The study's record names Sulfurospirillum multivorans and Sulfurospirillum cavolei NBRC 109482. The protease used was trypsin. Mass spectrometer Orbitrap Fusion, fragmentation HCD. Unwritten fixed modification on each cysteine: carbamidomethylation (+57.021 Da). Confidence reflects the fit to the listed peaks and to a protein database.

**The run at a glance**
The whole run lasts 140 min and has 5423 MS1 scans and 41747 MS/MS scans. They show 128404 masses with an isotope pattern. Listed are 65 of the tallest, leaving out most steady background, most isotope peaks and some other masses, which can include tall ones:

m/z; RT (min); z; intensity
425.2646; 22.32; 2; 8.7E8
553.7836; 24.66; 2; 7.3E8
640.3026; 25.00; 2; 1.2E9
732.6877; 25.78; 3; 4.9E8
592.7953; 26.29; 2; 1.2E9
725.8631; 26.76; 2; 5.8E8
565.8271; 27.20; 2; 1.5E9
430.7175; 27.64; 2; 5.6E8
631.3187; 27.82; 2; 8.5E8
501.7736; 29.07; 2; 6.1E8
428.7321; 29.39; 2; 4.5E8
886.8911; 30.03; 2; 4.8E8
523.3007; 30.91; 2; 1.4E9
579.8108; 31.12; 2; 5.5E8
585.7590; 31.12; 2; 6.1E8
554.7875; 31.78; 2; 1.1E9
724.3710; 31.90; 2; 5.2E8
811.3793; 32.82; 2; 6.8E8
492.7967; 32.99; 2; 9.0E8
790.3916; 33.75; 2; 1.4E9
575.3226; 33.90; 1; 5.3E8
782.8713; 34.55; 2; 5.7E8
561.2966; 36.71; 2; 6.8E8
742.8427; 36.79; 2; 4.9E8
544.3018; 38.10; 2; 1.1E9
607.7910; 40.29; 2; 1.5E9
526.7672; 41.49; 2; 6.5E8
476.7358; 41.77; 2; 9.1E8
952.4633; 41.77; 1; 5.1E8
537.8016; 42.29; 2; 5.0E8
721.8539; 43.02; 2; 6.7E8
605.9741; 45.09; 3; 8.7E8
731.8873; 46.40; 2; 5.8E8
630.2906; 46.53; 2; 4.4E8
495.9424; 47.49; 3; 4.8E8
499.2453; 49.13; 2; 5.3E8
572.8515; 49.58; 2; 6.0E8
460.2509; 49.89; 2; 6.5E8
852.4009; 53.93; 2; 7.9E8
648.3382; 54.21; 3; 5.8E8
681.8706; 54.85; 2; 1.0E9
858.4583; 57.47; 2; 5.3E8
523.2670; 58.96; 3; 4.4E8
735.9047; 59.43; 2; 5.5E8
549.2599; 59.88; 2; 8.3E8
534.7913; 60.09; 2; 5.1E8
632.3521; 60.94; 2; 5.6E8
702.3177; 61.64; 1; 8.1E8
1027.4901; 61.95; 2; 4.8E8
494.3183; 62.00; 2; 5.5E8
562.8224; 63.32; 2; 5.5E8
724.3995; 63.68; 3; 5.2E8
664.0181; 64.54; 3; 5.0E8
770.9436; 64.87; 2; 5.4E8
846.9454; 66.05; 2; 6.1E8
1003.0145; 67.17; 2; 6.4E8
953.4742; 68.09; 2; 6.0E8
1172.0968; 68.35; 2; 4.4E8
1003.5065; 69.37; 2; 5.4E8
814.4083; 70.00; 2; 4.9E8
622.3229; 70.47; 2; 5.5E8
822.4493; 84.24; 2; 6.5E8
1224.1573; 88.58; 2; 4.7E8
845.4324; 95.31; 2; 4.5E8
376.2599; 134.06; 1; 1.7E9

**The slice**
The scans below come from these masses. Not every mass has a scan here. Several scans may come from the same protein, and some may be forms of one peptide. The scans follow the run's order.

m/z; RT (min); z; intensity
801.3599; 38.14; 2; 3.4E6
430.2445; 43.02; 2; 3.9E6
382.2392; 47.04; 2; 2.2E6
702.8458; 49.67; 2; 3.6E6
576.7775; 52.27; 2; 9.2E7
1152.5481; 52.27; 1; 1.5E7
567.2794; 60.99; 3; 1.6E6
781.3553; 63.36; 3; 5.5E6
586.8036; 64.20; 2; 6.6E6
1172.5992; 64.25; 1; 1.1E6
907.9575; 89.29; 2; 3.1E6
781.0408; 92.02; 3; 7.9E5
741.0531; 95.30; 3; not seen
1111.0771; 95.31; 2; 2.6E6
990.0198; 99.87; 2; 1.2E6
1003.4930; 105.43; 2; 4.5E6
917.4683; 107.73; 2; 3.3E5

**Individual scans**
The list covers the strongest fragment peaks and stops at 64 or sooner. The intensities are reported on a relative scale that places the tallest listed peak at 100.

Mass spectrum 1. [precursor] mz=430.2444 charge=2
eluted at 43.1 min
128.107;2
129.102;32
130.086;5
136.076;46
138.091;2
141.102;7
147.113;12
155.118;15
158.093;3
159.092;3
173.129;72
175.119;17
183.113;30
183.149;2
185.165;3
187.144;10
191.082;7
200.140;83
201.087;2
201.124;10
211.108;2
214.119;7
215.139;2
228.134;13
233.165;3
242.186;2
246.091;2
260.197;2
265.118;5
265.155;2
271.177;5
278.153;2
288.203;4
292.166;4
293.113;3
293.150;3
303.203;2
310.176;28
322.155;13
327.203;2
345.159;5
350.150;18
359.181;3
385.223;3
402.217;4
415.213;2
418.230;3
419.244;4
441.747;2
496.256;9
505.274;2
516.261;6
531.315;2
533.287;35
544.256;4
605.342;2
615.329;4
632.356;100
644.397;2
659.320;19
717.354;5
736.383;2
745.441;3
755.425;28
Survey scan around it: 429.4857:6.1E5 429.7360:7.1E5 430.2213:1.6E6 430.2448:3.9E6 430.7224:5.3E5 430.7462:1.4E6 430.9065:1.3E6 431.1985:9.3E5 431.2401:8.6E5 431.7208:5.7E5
Marked peaks: y1 +R 175.12; y2 +L 288.20; y3 +M 419.24; y4 +N 533.29; y5 +V 632.36; y6 +I 745.44; b2 +NI 228.13; b3 +V 327.20; y1-NH3 158.09; y2-NH3 271.18; y3-NH3 402.22; y4-NH3 516.26; y5-NH3 615.33; b2-NH3 211.11; b3-NH3 310.18; a2 200.14; int(VN) 214.12; int(NM) 246.09; int(VNM) 345.16
Rank 1: NIVNMLR (prob. 99%)

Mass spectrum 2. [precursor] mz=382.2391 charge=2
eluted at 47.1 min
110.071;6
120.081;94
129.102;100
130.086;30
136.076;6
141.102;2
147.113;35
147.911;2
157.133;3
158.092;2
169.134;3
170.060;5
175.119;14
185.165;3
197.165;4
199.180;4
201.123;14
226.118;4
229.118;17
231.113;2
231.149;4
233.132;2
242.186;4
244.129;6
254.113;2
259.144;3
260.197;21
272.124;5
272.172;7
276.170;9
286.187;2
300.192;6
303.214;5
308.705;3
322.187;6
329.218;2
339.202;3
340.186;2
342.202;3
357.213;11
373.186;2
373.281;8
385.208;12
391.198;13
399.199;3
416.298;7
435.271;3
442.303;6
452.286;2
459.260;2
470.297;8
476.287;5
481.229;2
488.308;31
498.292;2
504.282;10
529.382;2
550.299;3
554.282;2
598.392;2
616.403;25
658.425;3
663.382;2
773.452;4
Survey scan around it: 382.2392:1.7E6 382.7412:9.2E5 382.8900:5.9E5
Marked peaks: y1 +K 147.11; b4 357.21; b5 +L 470.30; y1-H2O 129.10; y1-NH3 130.09; y2-H2O 276.17; b4-H2O 339.20; b5-H2O 452.29; a4 329.22; a5 442.30; int(GSV-H2O) 226.12; int(GSV) 244.13; int(SVL) 300.19; F immonium 120.08
Rank 1: LGSVLFK (prob. 40%); alternatively GSVFILK (prob. 5%)
Another sequence also explains some of the peaks.

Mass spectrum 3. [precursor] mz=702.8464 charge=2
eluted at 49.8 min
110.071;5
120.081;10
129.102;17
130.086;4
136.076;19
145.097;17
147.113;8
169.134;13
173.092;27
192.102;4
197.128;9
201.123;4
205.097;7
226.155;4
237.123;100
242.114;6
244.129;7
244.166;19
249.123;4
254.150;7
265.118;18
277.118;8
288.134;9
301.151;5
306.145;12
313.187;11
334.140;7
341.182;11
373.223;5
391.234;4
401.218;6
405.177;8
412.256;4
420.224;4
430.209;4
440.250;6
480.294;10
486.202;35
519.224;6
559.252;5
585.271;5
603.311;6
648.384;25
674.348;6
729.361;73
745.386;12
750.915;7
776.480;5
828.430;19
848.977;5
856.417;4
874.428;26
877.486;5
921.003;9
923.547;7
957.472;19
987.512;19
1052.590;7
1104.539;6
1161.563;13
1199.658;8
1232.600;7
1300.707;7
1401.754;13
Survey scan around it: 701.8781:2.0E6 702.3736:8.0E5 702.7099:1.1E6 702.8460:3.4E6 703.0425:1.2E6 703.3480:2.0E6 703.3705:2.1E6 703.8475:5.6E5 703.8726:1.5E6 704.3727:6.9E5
Marked peaks: y1 +K 147.11; y2 +P 244.17; y4 +CD 519.22; y6 +PL 729.36; y7 +V 828.43; y8 +E 957.47; y9 +F 1104.54; y10 +G 1161.56; y11 +A 1232.60; b2 +TA 173.09; b3 +A 244.13; b4 +G 301.15; y1-H2O 129.10; y1-NH3 130.09; y2-H2O 226.16; y3-H2O 341.18; b5-H2O 430.21; b6-H2O 559.25; a2 145.10; int(GFE) 334.14; int(AGFE) 405.18; int(PLCD) 486.20; F immonium 120.08
Rank 1: TAAGFEVPLCDPK (prob. 99%)
Another precursor seems to contribute: TYSGPVVTTFEFKPAPHVK (3+), giving b2 265.12; y4 480.29; y6 648.38; y7 776.48; y8 923.55; y9 1052.59; y10 1199.66; y11 1300.71; y12 1401.75

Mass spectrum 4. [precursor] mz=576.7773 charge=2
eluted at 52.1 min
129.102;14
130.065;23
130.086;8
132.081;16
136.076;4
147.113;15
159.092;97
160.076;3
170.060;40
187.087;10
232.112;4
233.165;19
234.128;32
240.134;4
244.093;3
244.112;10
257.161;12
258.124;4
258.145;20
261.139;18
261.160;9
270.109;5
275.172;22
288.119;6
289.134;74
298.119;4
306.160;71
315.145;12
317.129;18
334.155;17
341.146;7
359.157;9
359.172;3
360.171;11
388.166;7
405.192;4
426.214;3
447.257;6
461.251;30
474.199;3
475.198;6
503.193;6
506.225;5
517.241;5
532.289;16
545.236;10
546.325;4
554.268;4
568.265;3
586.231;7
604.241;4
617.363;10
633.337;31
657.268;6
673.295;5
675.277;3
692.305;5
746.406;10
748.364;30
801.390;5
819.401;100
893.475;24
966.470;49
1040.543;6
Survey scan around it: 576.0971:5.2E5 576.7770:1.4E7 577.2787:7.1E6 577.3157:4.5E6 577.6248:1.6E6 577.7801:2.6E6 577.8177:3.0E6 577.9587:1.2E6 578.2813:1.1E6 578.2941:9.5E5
Marked peaks: y1 +K 147.11; y2 +Q 275.17; y3 +W 461.25; y4 +A 532.29; y5 +T 633.34; y6 +D 748.36; y7 +A 819.40; y8 +F 966.47; b2 +WF 334.16; b3 +A 405.19; b6 +DTA 692.31; y1-H2O 129.10; y1-NH3 130.09; y2-H2O 257.16; y2-NH3 258.15; y7-H2O 801.39; a2 306.16; parent-NH3++ 568.27; int(AW) 258.12; int(ADT-H2O) 270.11; int(ADT) 288.12; int(WQ) 315.15; int(ADTA) 359.16; int(TAW) 359.17; int(DTAW) 474.20; W immonium 159.09
Rank 1: WFADTAWQK (prob. 99%)

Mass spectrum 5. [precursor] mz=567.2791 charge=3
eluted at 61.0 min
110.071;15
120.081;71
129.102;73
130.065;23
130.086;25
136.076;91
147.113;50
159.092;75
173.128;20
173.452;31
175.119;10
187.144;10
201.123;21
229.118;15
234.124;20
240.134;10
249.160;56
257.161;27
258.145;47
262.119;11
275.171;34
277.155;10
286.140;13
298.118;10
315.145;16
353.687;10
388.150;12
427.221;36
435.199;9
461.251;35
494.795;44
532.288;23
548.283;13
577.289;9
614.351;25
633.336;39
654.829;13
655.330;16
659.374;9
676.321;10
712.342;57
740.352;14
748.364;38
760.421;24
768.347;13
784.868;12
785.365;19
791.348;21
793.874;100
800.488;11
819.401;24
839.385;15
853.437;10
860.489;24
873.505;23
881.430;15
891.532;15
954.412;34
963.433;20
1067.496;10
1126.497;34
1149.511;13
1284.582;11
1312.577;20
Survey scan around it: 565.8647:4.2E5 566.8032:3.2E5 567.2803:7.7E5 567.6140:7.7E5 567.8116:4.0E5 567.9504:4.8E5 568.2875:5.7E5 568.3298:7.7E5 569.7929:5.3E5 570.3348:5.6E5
Relative to scan 4, the neutral mass is about 547.28 Da heavier. The peaks in common include that scan's y1, y2, y3, y4, y5, y6 and y7. Moved by the same mass: scan 4's b2 to 881.43 (b6 here).
Marked peaks: y1 +K 147.11; y2 +Q 275.17; y3 +W 461.25; y4 +A 532.29; y5 +T 633.34; y6 +D 748.36; y7 +A 819.40; y10++ +RWF 654.83; y11++ +D 712.34; y12++ +Y 793.87; b2 +IY 277.16; b4 +DR 548.28; b6 +WF 881.43; b8 +AD 1067.50; y1-H2O 129.10; y1-NH3 130.09; y2-H2O 257.16; y2-NH3 258.15; y12-H2O++ 784.87; y12-NH3++ 785.37; a2 249.16; a6 853.44; int(WQ) 315.15; int(YDR) 435.20; F immonium 120.08; Y immonium 136.08; W immonium 159.09; y10++ 13C 655.33
Rank 1: IYDRWFADTAWQK (prob. 99%)

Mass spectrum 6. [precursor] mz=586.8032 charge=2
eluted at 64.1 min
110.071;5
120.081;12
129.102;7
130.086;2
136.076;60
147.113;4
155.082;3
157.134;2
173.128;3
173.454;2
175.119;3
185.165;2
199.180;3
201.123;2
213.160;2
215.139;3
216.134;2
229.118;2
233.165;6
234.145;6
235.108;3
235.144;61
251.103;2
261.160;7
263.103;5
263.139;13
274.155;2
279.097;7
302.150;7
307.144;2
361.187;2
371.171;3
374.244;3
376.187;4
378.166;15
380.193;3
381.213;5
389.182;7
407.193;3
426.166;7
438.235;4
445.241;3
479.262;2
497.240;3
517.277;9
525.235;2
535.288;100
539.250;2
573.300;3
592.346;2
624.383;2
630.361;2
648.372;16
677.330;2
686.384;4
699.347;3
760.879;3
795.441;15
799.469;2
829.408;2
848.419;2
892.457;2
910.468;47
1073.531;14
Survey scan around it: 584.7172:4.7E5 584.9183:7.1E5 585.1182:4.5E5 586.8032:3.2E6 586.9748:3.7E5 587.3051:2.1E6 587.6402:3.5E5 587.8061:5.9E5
Marked peaks: y1 +K 147.11; y2 +S 234.15; y3 +F 381.21; y4 +G 438.24; y5 +P 535.29; y6 +L 648.37; y7 +F 795.44; y8 +D 910.47; y9 +Y 1073.53; b2 +VY 263.14; b3 +D 378.17; b4 +F 525.24; y1-H2O 129.10; y1-NH3 130.09; y2-H2O 216.13; y5-H2O 517.28; y6-H2O 630.36; y8-H2O 892.46; a2 235.14; a4 497.24; int(PG) 155.08; int(FL-CO) 233.17; int(FS) 235.11; int(YD-CO) 251.10; int(FL) 261.16; int(DF) 263.10; int(YD) 279.10; int(PGF) 302.15; int(DFL) 376.19; int(PGFS) 389.18; int(YDF) 426.17; int(YDFL) 539.25; F immonium 120.08; Y immonium 136.08
Rank 1: VYDFLPGFSK (prob. 99%)

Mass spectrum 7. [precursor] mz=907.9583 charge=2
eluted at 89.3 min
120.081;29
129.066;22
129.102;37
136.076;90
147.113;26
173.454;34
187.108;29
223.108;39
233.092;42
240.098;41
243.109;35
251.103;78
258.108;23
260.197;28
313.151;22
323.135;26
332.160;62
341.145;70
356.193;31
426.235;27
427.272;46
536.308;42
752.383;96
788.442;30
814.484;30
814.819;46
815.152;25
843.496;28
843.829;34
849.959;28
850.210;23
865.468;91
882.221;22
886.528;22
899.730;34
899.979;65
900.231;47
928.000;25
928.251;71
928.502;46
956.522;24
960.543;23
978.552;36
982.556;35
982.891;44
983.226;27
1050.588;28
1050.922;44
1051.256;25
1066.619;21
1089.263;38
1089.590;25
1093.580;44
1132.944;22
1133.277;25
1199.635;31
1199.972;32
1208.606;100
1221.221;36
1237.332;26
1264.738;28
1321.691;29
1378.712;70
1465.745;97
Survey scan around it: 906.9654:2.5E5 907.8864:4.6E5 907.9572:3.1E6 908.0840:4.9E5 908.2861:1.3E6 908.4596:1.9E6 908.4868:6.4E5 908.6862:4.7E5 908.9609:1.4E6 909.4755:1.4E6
Marked peaks: y1 +K 147.11; y2 +I 260.20; y4 +FE 536.31; y6 +SE 752.38; y7 +I 865.47; y8 +I 978.55; y9 +D 1093.58; y10 +D 1208.61; y11 +L 1321.69; y12 +G 1378.71; y13 +S 1465.75; b2 +YS 251.10; y1-H2O 129.10; y8-H2O 960.54; b2-H2O 233.09; b3-H2O 332.16; a2 223.11; int(SV) 187.11; F immonium 120.08; Y immonium 136.08
Rank 1: YSVSGLDDIISEFEIK (prob. 99%)

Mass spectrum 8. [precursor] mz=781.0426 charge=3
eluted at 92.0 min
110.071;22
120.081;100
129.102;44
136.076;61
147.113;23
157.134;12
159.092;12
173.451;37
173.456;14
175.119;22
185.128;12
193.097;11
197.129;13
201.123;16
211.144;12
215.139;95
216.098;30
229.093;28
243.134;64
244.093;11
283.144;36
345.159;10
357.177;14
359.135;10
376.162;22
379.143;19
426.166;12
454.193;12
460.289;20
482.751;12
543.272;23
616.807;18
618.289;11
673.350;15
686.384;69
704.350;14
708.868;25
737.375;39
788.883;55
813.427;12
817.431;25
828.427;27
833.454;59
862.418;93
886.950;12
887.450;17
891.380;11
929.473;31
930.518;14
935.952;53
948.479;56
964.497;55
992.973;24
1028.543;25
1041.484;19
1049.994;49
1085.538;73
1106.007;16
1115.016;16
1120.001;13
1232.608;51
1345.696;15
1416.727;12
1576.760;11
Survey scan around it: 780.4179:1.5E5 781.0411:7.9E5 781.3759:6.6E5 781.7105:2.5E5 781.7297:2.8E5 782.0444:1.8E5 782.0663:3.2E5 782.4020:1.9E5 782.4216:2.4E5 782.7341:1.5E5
Marked peaks: y1 +R 175.12; y4 +ALT 460.29; y6 +PE 686.38; y7 +F 833.45; y8 +D 948.48; y9 +H 1085.54; y9++ 543.27; y10 +F 1232.61; y10++ 616.81; y11 +L 1345.70; y11++ 673.35; y12 +A 1416.73; y12++ 708.87; y13 +C 1576.76; y13++ 788.88; y14++ +F 862.42; y15++ +F 935.95; y16++ +N 992.97; y17++ +N 1049.99; b2 +LE 243.13; b3 +N 357.18; b5 +NF 618.29; y17-NH3++ 1041.48; y18-NH3++ 1106.01; b4-NH3 454.19; a2 215.14; int(AL-CO) 157.13; int(AL) 185.13; int(EN-CO) 216.10; int(NN) 229.09; int(EN) 244.09; int(CAL) 345.16; int(NNF) 376.16; int(FCA) 379.14; H immonium 110.07; F immonium 120.08
Rank 1: LENNFFCALFHDFPEALTR (prob. 99%)

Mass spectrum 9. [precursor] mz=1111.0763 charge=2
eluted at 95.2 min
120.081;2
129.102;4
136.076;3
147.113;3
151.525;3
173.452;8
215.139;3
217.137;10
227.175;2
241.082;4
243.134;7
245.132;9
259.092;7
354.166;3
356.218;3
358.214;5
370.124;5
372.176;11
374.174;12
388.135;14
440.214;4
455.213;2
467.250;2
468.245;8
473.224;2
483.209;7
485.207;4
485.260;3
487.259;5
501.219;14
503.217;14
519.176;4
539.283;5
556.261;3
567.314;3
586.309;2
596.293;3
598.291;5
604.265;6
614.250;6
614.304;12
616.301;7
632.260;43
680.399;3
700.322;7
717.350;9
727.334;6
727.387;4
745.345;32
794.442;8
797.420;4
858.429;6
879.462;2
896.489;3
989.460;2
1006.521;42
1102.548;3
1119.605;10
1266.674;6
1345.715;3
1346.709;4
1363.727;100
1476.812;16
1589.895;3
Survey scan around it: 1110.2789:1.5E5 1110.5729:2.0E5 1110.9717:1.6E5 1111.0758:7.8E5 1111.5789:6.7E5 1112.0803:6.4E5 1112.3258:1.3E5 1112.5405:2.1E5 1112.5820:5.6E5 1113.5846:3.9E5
Marked peaks: y1 +K 147.11; y4 +SSF 468.25; y5 +V 567.31; y6 +L 680.40; y7 +N 794.44; y9 +PD 1006.52; y10 +L 1119.61; y11 +F 1266.67; y12 +P 1363.73; y13 +L 1476.81; y14 +I 1589.90; b2 +MI 245.13; b3 +E 374.17; b4 +E 503.22; b5 +E 632.26; b6 +I 745.35; b7 +L 858.43; b9 +PF 1102.55; y1-H2O 129.10; y12-H2O 1345.72; y12-NH3 1346.71; b4-H2O 485.21; b5-H2O 614.25; b6-H2O 727.33; a2 217.14; a5 604.27; a6 717.35; int(IE-CO) 215.14; int(IL) 227.18; int(EE-H2O) 241.08; int(IE) 243.13; int(EE) 259.09; int(IEE-H2O) 354.17; int(EIL) 356.22; int(LPF) 358.21; int(EEE-H2O) 370.12; int(IEE) 372.18; int(EEE) 388.14; int(LPDN) 440.21; int(EEIL) 485.26; int(IEEE) 501.22; int(PDNLV) 539.28; F immonium 120.08
Rank 1: MIEEEILPFLPDNLVSSFK (prob. 99%)

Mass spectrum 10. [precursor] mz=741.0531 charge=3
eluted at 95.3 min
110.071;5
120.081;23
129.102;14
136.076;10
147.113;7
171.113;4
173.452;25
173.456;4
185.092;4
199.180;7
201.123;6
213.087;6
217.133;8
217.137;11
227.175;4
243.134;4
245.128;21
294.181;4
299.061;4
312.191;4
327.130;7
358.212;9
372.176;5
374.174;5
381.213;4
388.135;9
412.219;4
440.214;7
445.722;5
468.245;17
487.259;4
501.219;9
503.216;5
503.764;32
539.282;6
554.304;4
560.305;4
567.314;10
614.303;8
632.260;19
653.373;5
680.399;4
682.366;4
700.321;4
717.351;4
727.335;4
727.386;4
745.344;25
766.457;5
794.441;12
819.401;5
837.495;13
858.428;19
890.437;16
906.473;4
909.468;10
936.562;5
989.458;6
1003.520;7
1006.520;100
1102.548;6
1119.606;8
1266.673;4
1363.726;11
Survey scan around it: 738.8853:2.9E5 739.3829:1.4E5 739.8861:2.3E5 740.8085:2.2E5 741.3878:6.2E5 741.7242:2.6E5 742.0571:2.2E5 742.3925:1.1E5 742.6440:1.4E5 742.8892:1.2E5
The same neutral mass as scan 9, in a different charge state and at about the same time. Shared peaks include scan 9's y4, y5, y6, y7, y9, y10, y11 and y12.
Marked peaks: y1 +K 147.11; y2 +F 294.18; y3 +S 381.21; y4 +S 468.25; y5 +V 567.31; y6 +L 680.40; y7 +N 794.44; y8 +D 909.47; y9 +P 1006.52; y9++ 503.76; y10 +L 1119.61; y10++ 560.31; y11 +F 1266.67; y12 +P 1363.73; y12++ 682.37; b3 +MIE 374.17; b4 +E 503.22; b5 +E 632.26; b6 +I 745.34; b7 +L 858.43; b9 +PF 1102.55; y1-H2O 129.10; b6-H2O 727.34; a2 217.14; a6 717.35; int(PD-CO) 185.09; int(IL-CO) 199.18; int(PD) 213.09; int(PF-CO) 217.13; int(IL) 227.18; int(IE) 243.13; int(PF) 245.13; int(PDN) 327.13; int(LPF) 358.21; int(IEE) 372.18; int(EEE) 388.14; int(LPDN) 440.21; int(IEEE) 501.22; int(PDNLV) 539.28; F immonium 120.08
Rank 1: MIEEEILPFLPDNLVSSFK (prob. 99%)

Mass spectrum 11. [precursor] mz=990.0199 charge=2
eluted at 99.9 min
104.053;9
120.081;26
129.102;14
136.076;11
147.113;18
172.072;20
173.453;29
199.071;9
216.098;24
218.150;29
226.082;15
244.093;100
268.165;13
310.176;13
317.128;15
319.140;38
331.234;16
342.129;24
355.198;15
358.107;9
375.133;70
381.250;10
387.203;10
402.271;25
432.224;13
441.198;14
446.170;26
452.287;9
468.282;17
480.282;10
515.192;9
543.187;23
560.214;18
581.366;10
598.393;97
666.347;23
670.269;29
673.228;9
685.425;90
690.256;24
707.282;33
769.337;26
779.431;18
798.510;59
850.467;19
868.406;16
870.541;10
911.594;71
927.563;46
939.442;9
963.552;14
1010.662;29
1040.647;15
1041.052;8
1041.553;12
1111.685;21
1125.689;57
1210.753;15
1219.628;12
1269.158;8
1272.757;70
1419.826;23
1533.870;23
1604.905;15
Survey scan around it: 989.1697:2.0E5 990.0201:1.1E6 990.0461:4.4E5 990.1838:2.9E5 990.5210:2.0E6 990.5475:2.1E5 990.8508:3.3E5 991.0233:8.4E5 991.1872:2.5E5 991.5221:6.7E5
Marked peaks: y1 +K 147.11; y2 +A 218.15; y3 +I 331.23; y4 +A 402.27; y6 +PV 598.39; y7 +S 685.43; y8 +L 798.51; y9 +L 911.59; y10 +V 1010.66; y11 +D 1125.69; y12 +F 1272.76; y13 +F 1419.83; y14 +N 1533.87; y15 +A 1604.91; b2 +NE 244.09; b3 +M 375.13; b4 +A 446.17; b5 +N 560.21; b6 +F 707.28; y1-H2O 129.10; y6-NH3 581.37; b2-H2O 226.08; b3-NH3 358.11; b5-NH3 543.19; b6-NH3 690.26; a2 216.10; int(PVA) 268.17; int(MAN) 317.13; int(SPVA) 355.20; int(PVAI) 381.25; int(PVAIA) 452.29; M immonium 104.05; F immonium 120.08
Rank 1: NEMANFFDVLLSPVAIAK (prob. 99%)

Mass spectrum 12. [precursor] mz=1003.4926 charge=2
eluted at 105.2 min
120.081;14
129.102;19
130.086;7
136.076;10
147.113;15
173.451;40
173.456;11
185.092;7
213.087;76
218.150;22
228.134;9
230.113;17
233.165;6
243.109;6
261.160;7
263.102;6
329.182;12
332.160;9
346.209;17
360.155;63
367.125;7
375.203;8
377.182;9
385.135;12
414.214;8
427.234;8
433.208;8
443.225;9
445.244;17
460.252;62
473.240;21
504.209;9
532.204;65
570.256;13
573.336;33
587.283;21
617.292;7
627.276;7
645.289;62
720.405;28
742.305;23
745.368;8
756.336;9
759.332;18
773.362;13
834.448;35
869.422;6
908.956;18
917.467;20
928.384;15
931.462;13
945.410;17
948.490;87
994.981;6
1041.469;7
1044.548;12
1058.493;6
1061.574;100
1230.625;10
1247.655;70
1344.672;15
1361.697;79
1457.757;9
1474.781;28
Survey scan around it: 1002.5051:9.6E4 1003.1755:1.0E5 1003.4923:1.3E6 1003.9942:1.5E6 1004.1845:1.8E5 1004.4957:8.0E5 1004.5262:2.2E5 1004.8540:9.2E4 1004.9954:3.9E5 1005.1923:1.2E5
Marked peaks: y1 +K 147.11; y2 +A 218.15; y3 +Q 346.21; y4 +N 460.25; y5 +L 573.34; y6 +F 720.41; y7 +N 834.45; y8 +N 948.49; y9 +L 1061.57; y10 +W 1247.66; y11 +N 1361.70; y12 +L 1474.78; y15++ +PDF 917.47; b4 385.14; b5 +F 532.20; b6 +L 645.29; b7 +N 759.33; b8 +W 945.41; b9 +L 1058.49; y1-H2O 129.10; y1-NH3 130.09; y3-NH3 329.18; y4-NH3 443.23; y8-NH3 931.46; y9-NH3 1044.55; y10-NH3 1230.63; y11-NH3 1344.67; y12-NH3 1457.76; y15-NH3++ 908.96; b4-H2O 367.13; b6-H2O 627.28; b7-NH3 742.31; b8-NH3 928.38; b9-NH3 1041.47; a5 504.21; a6 617.29; parent-NH3++ 994.98; int(DP-CO) 185.09; int(DP) 213.09; int(LN) 228.13; int(FL-CO) 233.17; int(NQ) 243.11; int(FL) 261.16; int(DF) 263.10; int(PDF) 360.16; int(FLN) 375.20; int(LNW) 414.21; int(PDFL) 473.24; int(PDFLN) 587.28; int(PDFLNW) 773.36; F immonium 120.08
Rank 1: GDPDFLNWLNNFLNQAK (prob. 99%)

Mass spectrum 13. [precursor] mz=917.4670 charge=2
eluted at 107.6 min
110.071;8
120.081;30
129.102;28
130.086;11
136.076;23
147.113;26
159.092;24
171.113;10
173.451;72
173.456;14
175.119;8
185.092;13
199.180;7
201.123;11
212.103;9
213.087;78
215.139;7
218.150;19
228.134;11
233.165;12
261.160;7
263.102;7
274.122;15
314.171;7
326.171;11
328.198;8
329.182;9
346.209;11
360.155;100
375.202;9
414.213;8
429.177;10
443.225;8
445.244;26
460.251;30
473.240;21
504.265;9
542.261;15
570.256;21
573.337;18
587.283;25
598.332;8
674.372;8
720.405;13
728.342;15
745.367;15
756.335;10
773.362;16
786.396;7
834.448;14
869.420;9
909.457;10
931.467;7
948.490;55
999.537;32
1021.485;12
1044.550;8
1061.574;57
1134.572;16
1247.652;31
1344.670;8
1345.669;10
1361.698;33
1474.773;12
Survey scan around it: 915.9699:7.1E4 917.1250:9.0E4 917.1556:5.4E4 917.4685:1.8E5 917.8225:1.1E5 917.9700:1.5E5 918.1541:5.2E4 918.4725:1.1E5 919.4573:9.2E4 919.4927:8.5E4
Compared with scan 12, the neutral mass is about 172.05 Da lighter. Recurring here: that scan's y5, y6, y7, y8, y9, y10, y11 and y12. Shifted by that mass: that scan's b4 to 213.09 (b2 here), b5 to 360.16 (b3 here), b6 to 473.24 (b4 here), b7 to 587.28 (b5 here), b8 to 773.36 (b6 here).
Marked peaks: y1 +K 147.11; y2 +A 218.15; y3 +Q 346.21; y4 +N 460.25; y5 +L 573.34; y6 +F 720.41; y7 +N 834.45; y8 +N 948.49; y9 +L 1061.57; y10 +W 1247.65; y11 +N 1361.70; y12 +L 1474.77; b2 +PD 213.09; b3 +F 360.16; b4 +L 473.24; b5 +N 587.28; b6 +W 773.36; y1-H2O 129.10; y1-NH3 130.09; y2-NH3 201.12; y3-H2O 328.20; y3-NH3 329.18; y4-NH3 443.23; y8-NH3 931.47; y9-NH3 1044.55; y11-NH3 1344.67; b5-NH3 570.26; b6-NH3 756.34; b7-NH3 869.42; a2 185.09; a4 445.24; a6 745.37; int(LN) 228.13; int(FL-CO) 233.17; int(FL) 261.16; int(DF) 263.10; int(FLN) 375.20; int(LNW) 414.21; F immonium 120.08; W immonium 159.09; y11-NH3 13C 1345.67
Rank 1: PDFLNWLNNFLNQAK (prob. 99%)

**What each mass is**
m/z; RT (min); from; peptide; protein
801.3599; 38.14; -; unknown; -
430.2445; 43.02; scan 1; NIVNMLR; Bifunctional oligoribonuclease and PAP phosphatase (A0AA86AL49)
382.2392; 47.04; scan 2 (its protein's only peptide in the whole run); LGSVLFK (only a guess); Pyridoxal phosphate homeostasis protein (A0A2D3W9K4), if the peptide is right (rests on one peptide)
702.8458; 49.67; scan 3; TAAGFEVPLCDPK; Bifunctional oligoribonuclease and PAP phosphatase (A0AA86AL49)
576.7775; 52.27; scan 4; WFADTAWQK; Glutamine-binding periplasmic protein (A0AA86AJM3)
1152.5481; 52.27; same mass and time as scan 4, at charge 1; WFADTAWQK; Glutamine-binding periplasmic protein (A0AA86AJM3)
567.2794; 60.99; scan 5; IYDRWFADTAWQK; Glutamine-binding periplasmic protein (A0AA86AJM3)
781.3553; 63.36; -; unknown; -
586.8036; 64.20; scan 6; VYDFLPGFSK; Bifunctional oligoribonuclease and PAP phosphatase (A0AA86AL49)
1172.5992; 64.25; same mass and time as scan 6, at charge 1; VYDFLPGFSK; Bifunctional oligoribonuclease and PAP phosphatase (A0AA86AL49)
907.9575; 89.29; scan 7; YSVSGLDDIISEFEIK; HD superfamily hydrolase (A0AA86DYD4)
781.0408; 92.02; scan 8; LENNFFCALFHDFPEALTR; HD superfamily hydrolase (A0AA86DYD4)
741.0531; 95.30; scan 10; MIEEEILPFLPDNLVSSFK; HD superfamily hydrolase (A0AA86DYD4)
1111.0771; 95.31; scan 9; MIEEEILPFLPDNLVSSFK; HD superfamily hydrolase (A0AA86DYD4)
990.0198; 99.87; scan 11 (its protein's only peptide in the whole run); NEMANFFDVLLSPVAIAK; cydA (rests on one peptide)
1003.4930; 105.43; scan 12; GDPDFLNWLNNFLNQAK; Glutamine-binding periplasmic protein (A0AA86AJM3)
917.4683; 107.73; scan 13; PDFLNWLNNFLNQAK; Glutamine-binding periplasmic protein (A0AA86AJM3)

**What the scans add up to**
- Scans 1, 3 and 6: 3 peptides of Bifunctional oligoribonuclease and PAP phosphatase (SMUL_0320, A0AA86AL49). These scans cover residues 57-66, 236-242 and 286-298 of its 314 residues.
- Scans 4, 5, 12 and 13: 4 peptides of Glutamine-binding periplasmic protein (SMUL_0182, A0AA86AJM3). These scans cover residues 227-243 and 251-263 of its 266 residues.
- Scans 7, 8, 9 and 10: 3 peptides of HD superfamily hydrolase (SMUL_0006, A0AA86DYD4). These scans cover residues 238-256 and 264-298 of its 403 residues.